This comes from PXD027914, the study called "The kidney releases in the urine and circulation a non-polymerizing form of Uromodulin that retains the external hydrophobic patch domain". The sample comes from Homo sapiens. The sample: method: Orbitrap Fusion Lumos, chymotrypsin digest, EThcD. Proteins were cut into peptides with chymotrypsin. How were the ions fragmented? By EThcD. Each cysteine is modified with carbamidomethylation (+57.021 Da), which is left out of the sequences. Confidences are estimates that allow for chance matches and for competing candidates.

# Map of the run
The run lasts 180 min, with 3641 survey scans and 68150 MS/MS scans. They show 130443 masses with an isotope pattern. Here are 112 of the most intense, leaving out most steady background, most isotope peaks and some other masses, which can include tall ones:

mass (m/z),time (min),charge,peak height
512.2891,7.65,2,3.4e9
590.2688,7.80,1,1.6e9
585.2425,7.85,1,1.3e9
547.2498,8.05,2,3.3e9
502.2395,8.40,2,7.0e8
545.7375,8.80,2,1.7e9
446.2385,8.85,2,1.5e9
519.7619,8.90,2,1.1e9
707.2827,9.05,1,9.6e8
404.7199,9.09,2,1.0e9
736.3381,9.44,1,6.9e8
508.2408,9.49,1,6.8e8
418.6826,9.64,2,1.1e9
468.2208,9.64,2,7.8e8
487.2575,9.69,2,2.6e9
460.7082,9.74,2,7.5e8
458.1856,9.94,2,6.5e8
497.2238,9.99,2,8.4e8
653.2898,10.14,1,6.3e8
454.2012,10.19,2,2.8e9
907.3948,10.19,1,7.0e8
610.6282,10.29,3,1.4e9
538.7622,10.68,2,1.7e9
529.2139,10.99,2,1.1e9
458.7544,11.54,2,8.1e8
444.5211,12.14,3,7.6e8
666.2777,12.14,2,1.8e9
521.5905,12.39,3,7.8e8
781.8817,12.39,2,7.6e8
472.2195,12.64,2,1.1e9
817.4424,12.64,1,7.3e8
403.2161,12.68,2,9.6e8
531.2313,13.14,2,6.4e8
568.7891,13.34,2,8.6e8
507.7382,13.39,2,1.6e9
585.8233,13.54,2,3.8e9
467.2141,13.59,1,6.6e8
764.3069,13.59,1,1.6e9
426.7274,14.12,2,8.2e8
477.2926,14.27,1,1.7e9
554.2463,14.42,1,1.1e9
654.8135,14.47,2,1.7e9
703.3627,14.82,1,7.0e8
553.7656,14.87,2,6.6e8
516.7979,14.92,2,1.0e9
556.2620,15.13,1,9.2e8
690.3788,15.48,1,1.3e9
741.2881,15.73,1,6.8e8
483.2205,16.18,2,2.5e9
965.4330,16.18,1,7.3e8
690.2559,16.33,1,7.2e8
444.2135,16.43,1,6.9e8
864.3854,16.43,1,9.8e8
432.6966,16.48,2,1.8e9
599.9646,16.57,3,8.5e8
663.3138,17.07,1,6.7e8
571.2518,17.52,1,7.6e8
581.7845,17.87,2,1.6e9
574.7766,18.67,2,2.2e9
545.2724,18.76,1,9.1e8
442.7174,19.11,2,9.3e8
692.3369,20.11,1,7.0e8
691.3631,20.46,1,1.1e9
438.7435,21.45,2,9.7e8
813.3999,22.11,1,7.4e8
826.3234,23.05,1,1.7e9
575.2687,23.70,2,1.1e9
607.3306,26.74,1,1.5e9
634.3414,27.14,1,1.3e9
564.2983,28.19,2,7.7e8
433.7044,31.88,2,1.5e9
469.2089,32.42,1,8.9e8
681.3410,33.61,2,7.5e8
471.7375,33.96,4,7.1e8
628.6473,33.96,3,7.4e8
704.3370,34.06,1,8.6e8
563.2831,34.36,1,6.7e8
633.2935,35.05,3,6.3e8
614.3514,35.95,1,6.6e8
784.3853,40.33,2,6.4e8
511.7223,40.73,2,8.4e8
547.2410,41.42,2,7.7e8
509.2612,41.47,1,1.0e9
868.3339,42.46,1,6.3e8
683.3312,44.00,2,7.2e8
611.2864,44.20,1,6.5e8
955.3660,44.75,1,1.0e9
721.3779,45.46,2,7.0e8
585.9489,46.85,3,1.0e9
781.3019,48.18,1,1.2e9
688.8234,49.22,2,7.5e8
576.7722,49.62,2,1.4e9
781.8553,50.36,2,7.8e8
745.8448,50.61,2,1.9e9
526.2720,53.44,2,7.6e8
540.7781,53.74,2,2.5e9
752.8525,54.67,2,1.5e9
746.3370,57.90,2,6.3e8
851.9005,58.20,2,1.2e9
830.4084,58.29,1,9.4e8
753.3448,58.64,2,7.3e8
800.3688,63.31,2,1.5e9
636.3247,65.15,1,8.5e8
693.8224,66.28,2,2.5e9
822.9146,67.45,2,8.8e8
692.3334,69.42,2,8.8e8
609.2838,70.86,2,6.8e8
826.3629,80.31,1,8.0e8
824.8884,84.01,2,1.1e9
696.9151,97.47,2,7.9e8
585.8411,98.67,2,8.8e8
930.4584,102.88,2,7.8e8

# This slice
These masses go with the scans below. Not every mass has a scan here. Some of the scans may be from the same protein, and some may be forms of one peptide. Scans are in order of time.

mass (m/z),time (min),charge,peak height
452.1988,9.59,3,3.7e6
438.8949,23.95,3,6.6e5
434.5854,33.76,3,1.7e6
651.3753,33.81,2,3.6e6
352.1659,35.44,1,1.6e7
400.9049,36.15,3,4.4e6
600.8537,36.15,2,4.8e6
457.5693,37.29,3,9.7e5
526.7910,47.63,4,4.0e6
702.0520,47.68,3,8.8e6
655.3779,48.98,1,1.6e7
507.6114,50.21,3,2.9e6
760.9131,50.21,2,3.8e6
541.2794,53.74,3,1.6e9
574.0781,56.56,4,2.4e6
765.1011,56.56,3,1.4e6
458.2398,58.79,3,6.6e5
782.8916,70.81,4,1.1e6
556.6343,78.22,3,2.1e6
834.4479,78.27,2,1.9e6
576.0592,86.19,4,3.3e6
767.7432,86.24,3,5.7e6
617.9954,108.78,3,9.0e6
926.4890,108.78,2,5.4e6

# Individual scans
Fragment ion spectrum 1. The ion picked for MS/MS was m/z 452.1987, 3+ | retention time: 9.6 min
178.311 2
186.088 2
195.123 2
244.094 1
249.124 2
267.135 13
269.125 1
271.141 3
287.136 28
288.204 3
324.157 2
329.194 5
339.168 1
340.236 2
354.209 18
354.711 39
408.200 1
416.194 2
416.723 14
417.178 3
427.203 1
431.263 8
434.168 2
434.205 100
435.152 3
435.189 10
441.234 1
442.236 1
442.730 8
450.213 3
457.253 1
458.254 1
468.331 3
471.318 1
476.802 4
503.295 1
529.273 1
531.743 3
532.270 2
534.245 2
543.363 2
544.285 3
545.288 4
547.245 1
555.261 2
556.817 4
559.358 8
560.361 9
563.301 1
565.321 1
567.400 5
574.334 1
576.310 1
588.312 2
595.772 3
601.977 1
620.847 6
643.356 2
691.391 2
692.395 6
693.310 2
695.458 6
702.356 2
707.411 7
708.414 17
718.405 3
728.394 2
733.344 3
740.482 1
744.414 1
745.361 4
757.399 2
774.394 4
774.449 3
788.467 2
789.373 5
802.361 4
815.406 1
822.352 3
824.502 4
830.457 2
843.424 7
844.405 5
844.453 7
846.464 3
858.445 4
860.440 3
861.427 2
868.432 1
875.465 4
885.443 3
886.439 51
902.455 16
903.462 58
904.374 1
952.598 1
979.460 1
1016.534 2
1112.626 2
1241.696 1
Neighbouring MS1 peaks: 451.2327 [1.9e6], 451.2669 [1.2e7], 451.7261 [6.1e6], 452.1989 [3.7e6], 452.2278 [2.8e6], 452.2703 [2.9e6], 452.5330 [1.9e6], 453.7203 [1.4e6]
Annotated peaks: [(531.74, "c8++"), (534.25, "c4"), (547.25, "z8++"), (595.77, "c9++"), (693.31, "z5"), (822.35, "z6"), (979.46, "z7+H")]
Candidate: NMDRENREQY
Conf.: fairly confident

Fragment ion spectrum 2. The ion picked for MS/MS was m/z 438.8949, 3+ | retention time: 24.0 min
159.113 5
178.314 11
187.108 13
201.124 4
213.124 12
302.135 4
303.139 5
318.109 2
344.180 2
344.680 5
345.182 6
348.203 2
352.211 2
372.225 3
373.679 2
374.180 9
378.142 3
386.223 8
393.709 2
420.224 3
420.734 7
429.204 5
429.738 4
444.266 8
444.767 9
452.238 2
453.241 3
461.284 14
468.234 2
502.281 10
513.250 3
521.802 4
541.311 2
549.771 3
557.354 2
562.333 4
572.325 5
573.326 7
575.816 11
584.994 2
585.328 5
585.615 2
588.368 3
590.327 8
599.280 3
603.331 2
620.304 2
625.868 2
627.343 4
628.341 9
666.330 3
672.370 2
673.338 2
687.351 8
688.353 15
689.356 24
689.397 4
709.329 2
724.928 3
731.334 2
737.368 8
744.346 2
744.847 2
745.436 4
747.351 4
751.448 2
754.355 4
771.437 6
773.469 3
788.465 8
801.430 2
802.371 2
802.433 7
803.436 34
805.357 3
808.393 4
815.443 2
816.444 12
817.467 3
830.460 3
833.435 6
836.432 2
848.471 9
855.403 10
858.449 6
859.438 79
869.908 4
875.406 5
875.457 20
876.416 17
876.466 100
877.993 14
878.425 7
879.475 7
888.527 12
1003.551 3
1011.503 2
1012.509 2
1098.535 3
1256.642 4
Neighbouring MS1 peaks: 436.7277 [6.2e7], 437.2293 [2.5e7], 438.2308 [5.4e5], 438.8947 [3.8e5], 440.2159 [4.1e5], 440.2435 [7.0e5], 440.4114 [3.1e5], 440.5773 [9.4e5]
Annotated peaks: [(201.12, "b2"), (444.77, "c8++"), (461.28, "c4"), (502.28, "c9++"), (549.77, "z9++"), (562.33, "c5"), (575.82, "c10++"), (628.34, "b6-H2O"), (754.36, "z6"), (855.40, "z7"), (888.53, "c8"), (1003.55, "c9"), (1011.50, "z8"), (1012.51, "z8+H"), (1098.54, "z9")]
Candidate: ISSRTTPKDFY
Conf.: fairly confident

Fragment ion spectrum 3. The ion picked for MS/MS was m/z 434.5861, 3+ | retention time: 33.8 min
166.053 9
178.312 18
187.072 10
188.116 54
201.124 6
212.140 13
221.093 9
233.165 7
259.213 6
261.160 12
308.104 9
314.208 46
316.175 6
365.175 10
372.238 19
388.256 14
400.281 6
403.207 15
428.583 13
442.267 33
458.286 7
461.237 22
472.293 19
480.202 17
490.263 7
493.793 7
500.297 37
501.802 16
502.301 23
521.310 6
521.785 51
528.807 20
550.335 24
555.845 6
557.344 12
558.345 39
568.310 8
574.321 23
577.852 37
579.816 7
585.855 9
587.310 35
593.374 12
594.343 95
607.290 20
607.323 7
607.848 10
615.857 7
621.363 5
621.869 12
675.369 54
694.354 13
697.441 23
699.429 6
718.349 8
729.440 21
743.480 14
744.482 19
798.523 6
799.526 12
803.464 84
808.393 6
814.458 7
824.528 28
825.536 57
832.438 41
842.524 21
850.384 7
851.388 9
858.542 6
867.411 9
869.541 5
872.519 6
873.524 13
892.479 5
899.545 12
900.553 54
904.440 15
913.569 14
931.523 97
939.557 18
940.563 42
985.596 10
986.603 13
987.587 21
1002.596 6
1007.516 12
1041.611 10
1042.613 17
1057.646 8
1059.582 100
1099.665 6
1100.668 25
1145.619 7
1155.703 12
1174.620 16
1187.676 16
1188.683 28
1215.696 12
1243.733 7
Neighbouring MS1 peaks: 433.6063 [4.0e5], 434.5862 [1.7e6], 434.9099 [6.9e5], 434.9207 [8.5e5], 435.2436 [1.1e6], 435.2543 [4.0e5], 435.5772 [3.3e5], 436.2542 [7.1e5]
Annotated peaks: [(187.07, "b2"), (201.12, "int. LS"), (316.18, "c3-H"), (372.24, "z3"), (388.26, "y3"), (403.21, "c4-H"), (428.58, "precursor-H2O+++"), (458.29, "y8++"), (461.24, "c5"), (493.79, "z9++"), (500.30, "z4"), (501.80, "y9++"), (521.79, "b10++"), (550.34, "z10++"), (558.35, "y10++"), (574.32, "c6"), (594.34, "c11++"), (607.85, "z11++"), (615.86, "y11++"), (675.37, "c7"), (729.44, "z6"), (803.46, "c8"), (842.52, "z7"), (858.54, "y7"), (899.55, "z8"), (900.55, "z8+H"), (931.52, "c9"), (987.59, "z9+H"), (1002.60, "y9"), (1059.58, "c10"), (1099.67, "z10"), (1100.67, "z10+H"), (1187.68, "c11"), (1215.70, "z11+H")]
Candidate: ADLSGITKQQKL
Conf.: confident

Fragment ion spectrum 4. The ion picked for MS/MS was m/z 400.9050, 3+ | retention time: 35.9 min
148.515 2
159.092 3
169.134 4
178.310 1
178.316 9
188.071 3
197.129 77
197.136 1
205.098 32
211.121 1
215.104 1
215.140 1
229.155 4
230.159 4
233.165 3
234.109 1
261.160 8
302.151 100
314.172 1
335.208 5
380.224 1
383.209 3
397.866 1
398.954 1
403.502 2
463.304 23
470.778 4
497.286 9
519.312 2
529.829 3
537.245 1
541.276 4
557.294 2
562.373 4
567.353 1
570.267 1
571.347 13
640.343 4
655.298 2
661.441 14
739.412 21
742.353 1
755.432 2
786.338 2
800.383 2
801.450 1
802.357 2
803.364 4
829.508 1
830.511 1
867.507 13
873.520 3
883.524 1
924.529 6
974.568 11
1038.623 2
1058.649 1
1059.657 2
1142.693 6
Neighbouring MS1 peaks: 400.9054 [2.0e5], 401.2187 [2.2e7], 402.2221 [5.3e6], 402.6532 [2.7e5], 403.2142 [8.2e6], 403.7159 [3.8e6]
Annotated peaks: [(229.16, "z2+H"), (233.17, "a2"), (261.16, "b2"), (314.17, "int. VVD"), (335.21, "c3"), (380.22, "b7++"), (463.30, "c4"), (470.78, "y9++"), (519.31, "z10++"), (541.28, "z5"), (557.29, "y5"), (562.37, "c5"), (640.34, "z6"), (661.44, "c6"), (739.41, "z7"), (755.43, "y7"), (867.51, "z8"), (873.52, "c8"), (883.52, "y8"), (924.53, "z9"), (974.57, "c9"), (1038.62, "z10+H")]
Candidate: FLGKVVDPTKP
Conf.: confident

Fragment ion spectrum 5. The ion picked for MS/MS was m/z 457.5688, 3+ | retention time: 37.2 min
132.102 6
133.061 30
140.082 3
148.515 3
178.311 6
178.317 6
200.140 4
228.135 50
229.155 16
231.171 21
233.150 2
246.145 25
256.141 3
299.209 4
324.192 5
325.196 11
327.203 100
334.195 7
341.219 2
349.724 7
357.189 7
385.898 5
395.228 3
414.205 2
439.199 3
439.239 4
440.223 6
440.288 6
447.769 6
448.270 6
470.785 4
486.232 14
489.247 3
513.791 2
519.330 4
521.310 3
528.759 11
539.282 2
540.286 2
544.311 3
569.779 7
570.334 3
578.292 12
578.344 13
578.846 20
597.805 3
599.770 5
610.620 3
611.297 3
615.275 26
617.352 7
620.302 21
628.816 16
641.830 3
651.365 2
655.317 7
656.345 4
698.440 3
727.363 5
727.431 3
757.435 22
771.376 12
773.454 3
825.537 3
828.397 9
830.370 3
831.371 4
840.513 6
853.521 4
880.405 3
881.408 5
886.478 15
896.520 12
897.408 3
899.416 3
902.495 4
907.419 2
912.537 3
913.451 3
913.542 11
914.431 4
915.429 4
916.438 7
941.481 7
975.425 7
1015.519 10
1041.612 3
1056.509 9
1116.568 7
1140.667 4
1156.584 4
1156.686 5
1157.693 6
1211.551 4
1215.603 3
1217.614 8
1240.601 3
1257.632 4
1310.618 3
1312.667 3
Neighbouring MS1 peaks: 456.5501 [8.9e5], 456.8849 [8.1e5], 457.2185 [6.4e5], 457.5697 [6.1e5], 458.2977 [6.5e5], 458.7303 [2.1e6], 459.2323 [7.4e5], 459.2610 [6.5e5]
Annotated peaks: [(132.10, "y1"), (229.16, "y2"), (357.19, "z4"), (439.24, "int. QPGR"), (440.22, "int. PGRE"), (486.23, "z5"), (544.31, "c5"), (611.30, "b12-H2O++"), (615.28, "z6"), (620.30, "b12++"), (628.82, "c12++"), (757.44, "c7"), (771.38, "z7"), (828.40, "z8"), (886.48, "c8"), (1015.52, "c9")]
Candidate: LSTQPGREEGSPL
Conf.: confident

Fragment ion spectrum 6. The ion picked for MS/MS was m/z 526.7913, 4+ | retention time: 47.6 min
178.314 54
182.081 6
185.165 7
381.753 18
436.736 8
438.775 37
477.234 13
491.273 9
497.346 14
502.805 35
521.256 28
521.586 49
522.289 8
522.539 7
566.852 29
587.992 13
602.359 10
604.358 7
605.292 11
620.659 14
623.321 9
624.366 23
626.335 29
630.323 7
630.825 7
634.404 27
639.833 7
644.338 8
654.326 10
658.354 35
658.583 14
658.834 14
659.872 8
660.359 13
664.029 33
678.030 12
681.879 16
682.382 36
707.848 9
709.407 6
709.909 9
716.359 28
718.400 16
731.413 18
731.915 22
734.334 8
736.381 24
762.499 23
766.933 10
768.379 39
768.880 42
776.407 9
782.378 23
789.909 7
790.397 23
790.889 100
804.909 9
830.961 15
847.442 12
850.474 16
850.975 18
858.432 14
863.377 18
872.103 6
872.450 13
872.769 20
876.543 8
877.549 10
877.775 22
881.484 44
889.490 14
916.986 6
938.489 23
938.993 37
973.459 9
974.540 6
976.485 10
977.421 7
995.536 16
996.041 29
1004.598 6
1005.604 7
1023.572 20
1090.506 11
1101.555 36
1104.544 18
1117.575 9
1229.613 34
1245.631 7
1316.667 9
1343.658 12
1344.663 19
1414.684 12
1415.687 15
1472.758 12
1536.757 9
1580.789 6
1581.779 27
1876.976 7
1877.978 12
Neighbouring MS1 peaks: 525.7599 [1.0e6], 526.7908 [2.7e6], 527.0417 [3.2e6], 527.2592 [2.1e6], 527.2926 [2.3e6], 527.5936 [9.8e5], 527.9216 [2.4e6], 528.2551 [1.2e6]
Annotated peaks: [(185.17, "a2"), (381.75, "c7++"), (438.78, "c8++"), (497.35, "c5"), (502.81, "c9++"), (522.29, "precursor-H2O++++"), (522.54, "precursor-NH3++++"), (566.85, "c10++"), (587.99, "c16+++"), (620.66, "b17+++"), (623.32, "y11++"), (624.37, "c11++"), (626.34, "c17+++"), (634.40, "c6"), (644.34, "z6"), (658.35, "b18+++"), (660.36, "y6"), (664.03, "c18+++"), (681.88, "c12++"), (718.40, "int. PIHKNQ"), (731.41, "c13++"), (731.92, "c13++ isotope"), (736.38, "z13++"), (762.50, "c7"), (766.93, "c14++"), (804.91, "z14++"), (830.96, "c15++"), (858.43, "z8"), (876.54, "c8"), (881.48, "c16++"), (938.49, "z17++"), (938.99, "c17++"), (973.46, "z9"), (995.54, "c18++"), (996.04, "c18++ isotope"), (1004.60, "c9"), (1005.60, "c9 isotope"), (1101.56, "z10"), (1117.58, "y10"), (1229.61, "z11"), (1245.63, "y11"), (1343.66, "z12"), (1344.66, "z12+H"), (1472.76, "z13+H"), (1876.98, "c17"), (1877.98, "c17 isotope")]
Candidate: VLGPIHKNQKDDVAQTDLL
Conf.: confident

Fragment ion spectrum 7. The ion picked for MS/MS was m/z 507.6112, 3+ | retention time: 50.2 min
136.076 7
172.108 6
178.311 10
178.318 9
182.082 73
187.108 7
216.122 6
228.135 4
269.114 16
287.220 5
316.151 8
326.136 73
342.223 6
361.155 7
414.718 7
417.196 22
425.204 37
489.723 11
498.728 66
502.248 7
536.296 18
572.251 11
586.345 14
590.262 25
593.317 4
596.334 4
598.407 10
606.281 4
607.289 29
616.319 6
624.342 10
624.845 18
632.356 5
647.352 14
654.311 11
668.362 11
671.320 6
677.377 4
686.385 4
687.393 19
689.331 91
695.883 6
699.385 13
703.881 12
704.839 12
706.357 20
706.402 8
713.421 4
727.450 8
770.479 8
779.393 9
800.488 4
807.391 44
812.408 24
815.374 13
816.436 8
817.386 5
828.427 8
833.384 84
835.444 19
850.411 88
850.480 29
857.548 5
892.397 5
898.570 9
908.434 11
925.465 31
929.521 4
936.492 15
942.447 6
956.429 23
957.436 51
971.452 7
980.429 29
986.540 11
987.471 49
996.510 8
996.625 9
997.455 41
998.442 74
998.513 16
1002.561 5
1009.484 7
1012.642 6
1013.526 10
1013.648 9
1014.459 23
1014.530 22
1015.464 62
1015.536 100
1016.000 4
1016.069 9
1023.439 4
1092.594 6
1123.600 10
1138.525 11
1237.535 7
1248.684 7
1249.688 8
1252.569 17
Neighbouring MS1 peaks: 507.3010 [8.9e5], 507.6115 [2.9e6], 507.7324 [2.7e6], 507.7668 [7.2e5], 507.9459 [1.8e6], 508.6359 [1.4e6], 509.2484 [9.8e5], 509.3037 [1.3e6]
Annotated peaks: [(228.14, "b2"), (536.30, "c5"), (586.35, "z6"), (593.32, "c6"), (596.33, "c11++"), (624.85, "c12++"), (647.35, "y13++"), (668.36, "c13++"), (686.39, "y7-NH3"), (687.39, "z7"), (695.88, "z14++"), (706.40, "c7"), (816.44, "z8"), (835.44, "c8"), (929.52, "z9"), (936.49, "c9"), (986.54, "z10"), (1002.56, "y10"), (1092.59, "c10"), (1123.60, "z11"), (1248.68, "c12"), (1249.69, "c12 isotope")]
Candidate: NLPGHGLETRVGSAL
Conf.: fairly confident

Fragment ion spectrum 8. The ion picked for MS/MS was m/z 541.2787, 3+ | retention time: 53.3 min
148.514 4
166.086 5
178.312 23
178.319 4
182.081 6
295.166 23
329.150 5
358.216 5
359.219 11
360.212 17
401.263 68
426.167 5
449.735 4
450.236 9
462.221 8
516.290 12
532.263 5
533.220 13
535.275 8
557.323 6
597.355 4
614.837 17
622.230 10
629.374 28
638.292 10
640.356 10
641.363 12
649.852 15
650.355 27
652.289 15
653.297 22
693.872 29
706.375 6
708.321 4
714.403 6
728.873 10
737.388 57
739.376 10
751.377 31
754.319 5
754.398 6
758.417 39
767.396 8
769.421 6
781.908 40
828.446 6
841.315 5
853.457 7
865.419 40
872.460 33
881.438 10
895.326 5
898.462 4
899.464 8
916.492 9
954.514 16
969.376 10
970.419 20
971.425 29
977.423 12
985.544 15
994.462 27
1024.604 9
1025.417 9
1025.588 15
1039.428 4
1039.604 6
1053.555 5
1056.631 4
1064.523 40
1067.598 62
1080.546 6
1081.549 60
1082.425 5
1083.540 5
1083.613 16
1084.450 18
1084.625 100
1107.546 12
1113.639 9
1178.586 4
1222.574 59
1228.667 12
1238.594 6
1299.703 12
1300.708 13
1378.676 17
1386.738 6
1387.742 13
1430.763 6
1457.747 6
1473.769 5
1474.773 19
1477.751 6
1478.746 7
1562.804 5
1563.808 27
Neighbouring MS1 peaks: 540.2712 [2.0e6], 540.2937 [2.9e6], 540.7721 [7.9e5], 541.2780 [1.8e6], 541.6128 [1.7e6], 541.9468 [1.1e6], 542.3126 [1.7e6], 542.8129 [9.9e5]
Annotated peaks: [(166.09, "y1"), (401.26, "c3"), (516.29, "c4"), (535.28, "precursor-H2O+++"), (557.32, "c9++"), (614.84, "c10++"), (629.37, "c5"), (638.29, "z6"), (650.36, "c11++"), (693.87, "c12++"), (728.87, "b13++"), (737.39, "c13++"), (739.38, "z13++"), (751.38, "z7"), (758.42, "c6"), (767.40, "y7"), (865.42, "z8"), (872.46, "c7"), (881.44, "y8"), (985.54, "c8"), (994.46, "z9"), (1107.55, "z10"), (1113.64, "c9"), (1222.57, "z11"), (1228.67, "c10"), (1238.59, "y11"), (1299.70, "c11"), (1300.71, "c11 isotope"), (1378.68, "z12"), (1386.74, "c12"), (1473.77, "c13"), (1477.75, "z13"), (1478.75, "z13+H")]
Candidate: QVRDIENLKDASSF
Conf.: confident

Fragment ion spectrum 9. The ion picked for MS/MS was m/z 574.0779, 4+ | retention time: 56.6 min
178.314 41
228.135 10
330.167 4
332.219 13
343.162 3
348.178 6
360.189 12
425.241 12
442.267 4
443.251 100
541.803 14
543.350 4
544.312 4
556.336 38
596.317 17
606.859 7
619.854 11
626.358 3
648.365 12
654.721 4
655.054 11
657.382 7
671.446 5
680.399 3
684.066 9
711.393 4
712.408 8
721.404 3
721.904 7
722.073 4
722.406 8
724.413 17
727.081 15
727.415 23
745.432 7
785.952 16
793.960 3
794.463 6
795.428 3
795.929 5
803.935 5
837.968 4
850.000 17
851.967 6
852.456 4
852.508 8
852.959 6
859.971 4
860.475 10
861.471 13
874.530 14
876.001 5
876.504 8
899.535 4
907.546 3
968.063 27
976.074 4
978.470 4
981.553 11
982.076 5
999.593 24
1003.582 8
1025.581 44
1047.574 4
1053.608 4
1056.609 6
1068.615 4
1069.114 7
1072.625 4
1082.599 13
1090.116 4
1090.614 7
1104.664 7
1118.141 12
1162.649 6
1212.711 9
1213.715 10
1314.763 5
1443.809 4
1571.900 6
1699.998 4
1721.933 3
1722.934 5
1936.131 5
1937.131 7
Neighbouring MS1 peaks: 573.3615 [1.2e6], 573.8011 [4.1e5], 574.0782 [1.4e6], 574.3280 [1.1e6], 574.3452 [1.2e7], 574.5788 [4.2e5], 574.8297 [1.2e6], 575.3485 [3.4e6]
Annotated peaks: [(228.14, "b2"), (330.17, "y3-H2O"), (343.16, "b3"), (348.18, "y3"), (360.19, "c3"), (541.80, "c9++"), (544.31, "z5"), (596.32, "c5"), (606.86, "z11++"), (619.85, "c10++"), (648.37, "c11++"), (655.05, "c17+++"), (657.38, "z12++"), (684.07, "c18+++"), (712.41, "c12++"), (721.40, "b19+++"), (721.90, "z13++"), (722.07, "z19+++"), (722.41, "z19+++ isotope"), (724.41, "c6"), (727.08, "c19+++"), (727.42, "y19+++"), (785.95, "z14++"), (793.96, "y14++"), (850.00, "z15++"), (852.51, "c7"), (876.00, "c15++"), (876.50, "c15++ isotope"), (899.54, "z16++"), (907.55, "y16++"), (968.06, "z17++"), (976.07, "y17++"), (981.55, "c8"), (982.08, "c17++"), (999.59, "z9"), (1056.61, "z10"), (1072.63, "y10"), (1082.60, "c9"), (1090.12, "c19++"), (1090.61, "y19++"), (1212.71, "z11"), (1213.72, "z11+H"), (1314.76, "z12+H"), (1443.81, "z13+H"), (1571.90, "z14+H"), (1700.00, "z15+H"), (1936.13, "z17+H"), (1937.13, "z17+H isotope")]
Candidate: INDHVKKETRGKIVDLVSEL
Conf.: confident

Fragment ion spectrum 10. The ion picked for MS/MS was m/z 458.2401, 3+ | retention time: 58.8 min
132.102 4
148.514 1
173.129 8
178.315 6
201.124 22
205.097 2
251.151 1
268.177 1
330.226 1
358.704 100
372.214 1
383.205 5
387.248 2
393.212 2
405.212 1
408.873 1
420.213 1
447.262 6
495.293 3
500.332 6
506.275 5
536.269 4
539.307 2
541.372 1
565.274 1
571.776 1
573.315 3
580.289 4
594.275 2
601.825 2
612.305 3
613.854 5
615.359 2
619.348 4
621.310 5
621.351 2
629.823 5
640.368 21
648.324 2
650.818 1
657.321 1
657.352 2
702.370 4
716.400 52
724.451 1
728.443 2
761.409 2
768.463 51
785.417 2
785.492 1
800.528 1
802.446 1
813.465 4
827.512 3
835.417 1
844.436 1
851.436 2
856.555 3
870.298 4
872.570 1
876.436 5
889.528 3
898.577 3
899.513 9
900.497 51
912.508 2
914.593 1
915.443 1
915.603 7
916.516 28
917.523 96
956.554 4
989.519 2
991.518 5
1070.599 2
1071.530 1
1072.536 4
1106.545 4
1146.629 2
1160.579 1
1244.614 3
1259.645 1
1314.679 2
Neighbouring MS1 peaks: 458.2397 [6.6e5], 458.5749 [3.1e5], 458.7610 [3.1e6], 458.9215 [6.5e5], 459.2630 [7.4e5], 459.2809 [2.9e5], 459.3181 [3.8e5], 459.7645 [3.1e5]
Annotated peaks: [(132.10, "y1"), (251.15, "b2"), (268.18, "c2"), (383.21, "c3"), (539.31, "c4"), (571.78, "b9++"), (580.29, "c9++"), (612.31, "b10-H2O++"), (621.31, "b10++"), (629.82, "c10++"), (702.37, "c5"), (835.42, "z7"), (851.44, "y7"), (912.51, "c7"), (989.52, "y8-H2O"), (991.52, "z8"), (1071.53, "c8-H"), (1072.54, "c8"), (1106.55, "z9"), (1244.61, "z10+H")]
Candidate: LHDRYLPCSVL
Conf.: fairly confident

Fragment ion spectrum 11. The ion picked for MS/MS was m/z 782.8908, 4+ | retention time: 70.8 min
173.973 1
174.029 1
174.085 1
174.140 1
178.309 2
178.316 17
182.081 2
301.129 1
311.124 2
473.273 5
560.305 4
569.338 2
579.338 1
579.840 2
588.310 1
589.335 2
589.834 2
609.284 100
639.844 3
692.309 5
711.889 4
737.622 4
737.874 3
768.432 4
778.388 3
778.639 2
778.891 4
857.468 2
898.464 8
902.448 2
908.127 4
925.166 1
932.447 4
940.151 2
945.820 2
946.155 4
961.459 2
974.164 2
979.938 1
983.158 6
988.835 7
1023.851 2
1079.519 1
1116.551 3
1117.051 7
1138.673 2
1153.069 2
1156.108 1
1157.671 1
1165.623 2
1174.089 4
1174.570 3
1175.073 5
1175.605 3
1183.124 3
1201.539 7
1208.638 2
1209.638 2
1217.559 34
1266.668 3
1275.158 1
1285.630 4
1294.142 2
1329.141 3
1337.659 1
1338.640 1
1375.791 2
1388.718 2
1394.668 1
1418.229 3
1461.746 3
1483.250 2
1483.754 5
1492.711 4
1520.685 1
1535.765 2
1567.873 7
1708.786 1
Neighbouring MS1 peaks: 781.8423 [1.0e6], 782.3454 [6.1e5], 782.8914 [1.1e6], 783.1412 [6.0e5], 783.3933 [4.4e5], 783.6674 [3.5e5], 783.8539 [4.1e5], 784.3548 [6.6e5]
Annotated peaks: [(182.08, "y1"), (311.12, "y2"), (473.27, "c4"), (560.31, "c5"), (711.89, "c14++"), (768.43, "c15++"), (778.39, "precursor-H2O++++"), (778.64, "precursor-NH3++++"), (778.89, "precursor-NH3++++ isotope"), (898.46, "c9"), (902.45, "b27+++"), (908.13, "c27+++"), (932.45, "z17++"), (940.15, "b28+++"), (945.82, "c28+++"), (946.16, "c28+++ isotope"), (983.16, "b29+++"), (988.84, "c29+++"), (1116.55, "z21++"), (1117.05, "z21++ isotope"), (1153.07, "y22++"), (1175.61, "b12-NH3"), (1208.64, "c12-H"), (1209.64, "c12"), (1266.67, "c13"), (1285.63, "z25++"), (1329.14, "z26++"), (1388.72, "b14-NH3"), (1418.23, "c28++"), (1492.71, "z29++"), (1708.79, "z16+H")]
Candidate: KTPESSPPGTPIGRIKASDADVGENAEIEY
Conf.: fairly confident

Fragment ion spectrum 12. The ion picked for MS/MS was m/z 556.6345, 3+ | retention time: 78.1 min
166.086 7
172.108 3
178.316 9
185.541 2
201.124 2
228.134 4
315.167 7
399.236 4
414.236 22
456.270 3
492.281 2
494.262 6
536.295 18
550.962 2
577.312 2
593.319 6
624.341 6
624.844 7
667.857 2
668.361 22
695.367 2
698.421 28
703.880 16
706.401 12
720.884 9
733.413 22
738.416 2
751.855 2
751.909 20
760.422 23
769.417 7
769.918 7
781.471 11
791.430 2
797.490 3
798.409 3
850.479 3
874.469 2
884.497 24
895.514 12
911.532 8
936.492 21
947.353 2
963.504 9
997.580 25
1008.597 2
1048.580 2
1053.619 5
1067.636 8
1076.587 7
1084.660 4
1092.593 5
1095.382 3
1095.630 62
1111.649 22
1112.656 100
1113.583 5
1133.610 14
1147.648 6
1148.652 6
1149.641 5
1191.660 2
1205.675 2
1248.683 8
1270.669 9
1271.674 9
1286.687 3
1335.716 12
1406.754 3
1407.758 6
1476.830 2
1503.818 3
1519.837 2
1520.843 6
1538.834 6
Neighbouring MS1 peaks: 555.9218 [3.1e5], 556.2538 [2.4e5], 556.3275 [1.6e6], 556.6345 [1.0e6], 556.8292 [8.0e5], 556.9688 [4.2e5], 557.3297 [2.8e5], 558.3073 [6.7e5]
Against scan 7, this peptide measures about 147.07 Da heavier. The peaks in common include scan 7's b2, c5, c7, c9, c12, c12++ and c13++. Moved by the same mass, divided by the ion's charge: scan 7's y13++ to 720.88 (y14++ here), z6 to 733.41 (z7 here), z8 to 963.50 (z9 here), z9 to 1076.59 (z10 here), z10 to 1133.61 (z11 here).
Annotated peaks: [(166.09, "y1"), (228.13, "b2"), (315.17, "int. VGSA"), (399.24, "c4"), (494.26, "y5"), (536.30, "c5"), (550.96, "precursor-NH3+++"), (577.31, "z6"), (624.84, "c12++"), (668.36, "c13++"), (695.37, "b14++"), (703.88, "c14++"), (706.40, "c7"), (720.88, "y14++"), (733.41, "z7"), (751.91, "b15++"), (760.42, "c15++"), (769.42, "z15++"), (769.92, "z15++ isotope"), (850.48, "y8"), (936.49, "c9"), (963.50, "z9"), (1076.59, "z10"), (1133.61, "z11"), (1191.66, "c11"), (1248.68, "c12"), (1270.67, "z12"), (1271.67, "z12+H"), (1286.69, "y12"), (1335.72, "c13"), (1406.75, "c14"), (1519.84, "c15"), (1538.83, "z15+H")]
Candidate: NLPGHGLETRVGSALF
Conf.: confident

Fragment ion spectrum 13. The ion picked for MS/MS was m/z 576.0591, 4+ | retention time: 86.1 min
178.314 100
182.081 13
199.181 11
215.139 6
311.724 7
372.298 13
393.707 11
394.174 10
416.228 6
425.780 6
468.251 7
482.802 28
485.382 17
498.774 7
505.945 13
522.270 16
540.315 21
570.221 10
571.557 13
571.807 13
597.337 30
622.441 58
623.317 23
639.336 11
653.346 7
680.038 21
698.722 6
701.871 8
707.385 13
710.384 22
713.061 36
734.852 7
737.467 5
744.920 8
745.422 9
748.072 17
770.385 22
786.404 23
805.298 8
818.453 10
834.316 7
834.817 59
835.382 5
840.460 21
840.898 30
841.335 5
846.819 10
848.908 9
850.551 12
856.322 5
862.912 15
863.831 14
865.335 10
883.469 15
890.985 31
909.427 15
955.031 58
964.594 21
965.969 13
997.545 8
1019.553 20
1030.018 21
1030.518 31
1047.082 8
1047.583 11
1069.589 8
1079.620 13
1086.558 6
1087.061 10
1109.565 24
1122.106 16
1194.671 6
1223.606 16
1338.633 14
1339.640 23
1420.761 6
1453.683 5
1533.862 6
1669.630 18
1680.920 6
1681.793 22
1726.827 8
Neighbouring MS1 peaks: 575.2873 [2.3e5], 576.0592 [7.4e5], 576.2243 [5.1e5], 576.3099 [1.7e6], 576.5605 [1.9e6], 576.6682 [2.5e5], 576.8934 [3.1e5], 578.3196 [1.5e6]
Annotated peaks: [(182.08, "y1"), (199.18, "a2"), (311.72, "c5++"), (372.30, "c3"), (393.71, "y6++"), (394.17, "z3"), (425.78, "c7++"), (468.25, "b12+++"), (482.80, "c8++"), (485.38, "c4"), (498.77, "y8++"), (505.95, "b13+++"), (522.27, "z4"), (540.32, "c9++"), (571.56, "precursor-H2O++++"), (571.81, "precursor-NH3++++"), (597.34, "c10++"), (622.44, "c5"), (623.32, "z5"), (639.34, "y5"), (653.35, "b11++"), (680.04, "c17+++"), (701.87, "b12++"), (707.39, "b18+++"), (710.38, "c12++"), (713.06, "c18+++"), (734.85, "y12++"), (737.47, "c6"), (770.39, "z6"), (786.40, "y6"), (840.46, "c14++"), (840.90, "z14++"), (848.91, "y14++"), (850.55, "c7"), (883.47, "z7"), (890.99, "c15++"), (909.43, "z15++"), (955.03, "c16++"), (964.59, "c8"), (965.97, "z16++"), (1019.55, "c17++"), (1030.02, "z17++"), (1030.52, "z17++ isotope"), (1079.62, "c9"), (1086.56, "z18++"), (1087.06, "z18++ isotope"), (1109.57, "z9"), (1223.61, "z10"), (1338.63, "z11"), (1339.64, "z11+H"), (1453.68, "z12+H"), (1681.79, "z14+H")]
Candidate: IIKIHDINDNEPIFTKEVY
Conf.: confident

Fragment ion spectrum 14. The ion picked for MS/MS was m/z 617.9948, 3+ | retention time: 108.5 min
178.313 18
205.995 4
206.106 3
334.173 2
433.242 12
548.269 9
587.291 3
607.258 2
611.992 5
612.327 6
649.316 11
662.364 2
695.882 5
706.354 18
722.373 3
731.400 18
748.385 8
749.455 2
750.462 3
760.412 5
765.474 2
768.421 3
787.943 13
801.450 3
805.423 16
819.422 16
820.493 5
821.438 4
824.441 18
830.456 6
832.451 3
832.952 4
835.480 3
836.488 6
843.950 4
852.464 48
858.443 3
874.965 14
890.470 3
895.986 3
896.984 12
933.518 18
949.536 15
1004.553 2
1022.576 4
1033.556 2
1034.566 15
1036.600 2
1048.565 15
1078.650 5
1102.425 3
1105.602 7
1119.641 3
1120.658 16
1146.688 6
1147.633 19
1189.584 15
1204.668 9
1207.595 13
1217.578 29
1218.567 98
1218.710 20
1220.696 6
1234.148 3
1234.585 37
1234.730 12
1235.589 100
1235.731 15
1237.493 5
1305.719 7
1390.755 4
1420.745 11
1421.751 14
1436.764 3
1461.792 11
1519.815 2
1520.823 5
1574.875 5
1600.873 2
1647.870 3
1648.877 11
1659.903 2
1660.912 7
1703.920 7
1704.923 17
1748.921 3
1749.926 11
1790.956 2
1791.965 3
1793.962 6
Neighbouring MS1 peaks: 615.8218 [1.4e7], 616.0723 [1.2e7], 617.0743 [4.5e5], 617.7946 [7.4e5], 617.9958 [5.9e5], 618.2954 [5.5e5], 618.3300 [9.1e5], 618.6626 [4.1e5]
Annotated peaks: [(334.17, "c3"), (433.24, "c4"), (548.27, "c5"), (611.99, "precursor-H2O+++"), (612.33, "precursor-H2O+++ isotope"), (649.32, "c6"), (695.88, "c13++"), (706.35, "z6"), (722.37, "y6"), (731.40, "c14++"), (748.39, "c7"), (760.41, "z14++"), (768.42, "y14++"), (787.94, "c15++"), (805.42, "z7"), (819.42, "c8"), (821.44, "y7"), (824.44, "z15++"), (832.45, "y15++"), (832.95, "y15++ isotope"), (843.95, "b16++"), (852.46, "c16++"), (874.97, "z16++"), (933.52, "z8"), (949.54, "y8"), (1033.56, "y9-NH3"), (1034.57, "z9"), (1048.57, "c10"), (1105.60, "z10"), (1147.63, "c11"), (1204.67, "z11"), (1220.70, "y11"), (1305.72, "z12"), (1390.76, "c13"), (1420.75, "z13"), (1421.75, "z13+H"), (1436.76, "y13"), (1461.79, "c14"), (1519.82, "z14"), (1520.82, "z14+H"), (1574.88, "c15"), (1647.87, "z15"), (1648.88, "z15+H"), (1703.92, "c16"), (1748.92, "z16"), (1749.93, "z16+H")]
Candidate: STQVDTVATKVKDALEF
Conf.: confident

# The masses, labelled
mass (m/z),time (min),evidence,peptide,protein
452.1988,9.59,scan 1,NMDRENREQY,CDH6
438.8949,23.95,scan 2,ISSRTTPKDFY,SERPINA4
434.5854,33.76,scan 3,ADLSGITKQQKL,SERPINA4
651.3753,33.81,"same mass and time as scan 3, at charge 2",ADLSGITKQQKL,SERPINA4
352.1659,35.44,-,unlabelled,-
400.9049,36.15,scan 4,FLGKVVDPTKP,SERPINA4
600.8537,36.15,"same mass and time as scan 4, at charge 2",FLGKVVDPTKP,SERPINA4
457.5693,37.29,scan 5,LSTQPGREEGSPL,SLC3A2
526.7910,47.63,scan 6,VLGPIHKNQKDDVAQTDLL,SLC3A2
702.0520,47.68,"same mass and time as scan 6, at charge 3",VLGPIHKNQKDDVAQTDLL,SLC3A2
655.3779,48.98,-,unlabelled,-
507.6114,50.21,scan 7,NLPGHGLETRVGSAL,SERPINA4
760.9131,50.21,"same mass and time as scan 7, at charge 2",NLPGHGLETRVGSAL,SERPINA4
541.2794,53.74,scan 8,QVRDIENLKDASSF,SLC3A2
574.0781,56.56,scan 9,INDHVKKETRGKIVDLVSEL,SERPINA4
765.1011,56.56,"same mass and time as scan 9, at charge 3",INDHVKKETRGKIVDLVSEL,SERPINA4
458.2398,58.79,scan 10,LHDRYLPCSVL,SERPINA4
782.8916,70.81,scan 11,KTPESSPPGTPIGRIKASDADVGENAEIEY,CDH6
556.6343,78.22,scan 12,NLPGHGLETRVGSALF,SERPINA4
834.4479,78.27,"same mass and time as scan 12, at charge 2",NLPGHGLETRVGSALF,SERPINA4
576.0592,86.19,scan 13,IIKIHDINDNEPIFTKEVY,CDH6
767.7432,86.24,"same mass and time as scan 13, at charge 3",IIKIHDINDNEPIFTKEVY,CDH6
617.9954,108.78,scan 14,STQVDTVATKVKDALEF,SLC3A2
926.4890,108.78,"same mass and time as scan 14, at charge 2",STQVDTVATKVKDALEF,SLC3A2

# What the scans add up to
- Scans 1, 11 and 13: 3 peptides of Cadherin-6 (CDH6, P55285). These scans cover residues 146-164, 223-232 and 276-305 of its 790 residues.
- Scans 2, 3, 4, 7, 9, 10 and 12: 7 peptides of Kallistatin (SERPINA4, P29622). These scans cover residues 129-144, 182-201, 224-234, 256-266, 346-357 and 417-427 of its 427 residues.
- Scans 5, 6, 8 and 14: 4 peptides of Amino acid transporter heavy chain SLC3A2 (SLC3A2, P08195). These scans cover residues 260-278, 320-336, 346-359 and 597-609 of its 630 residues.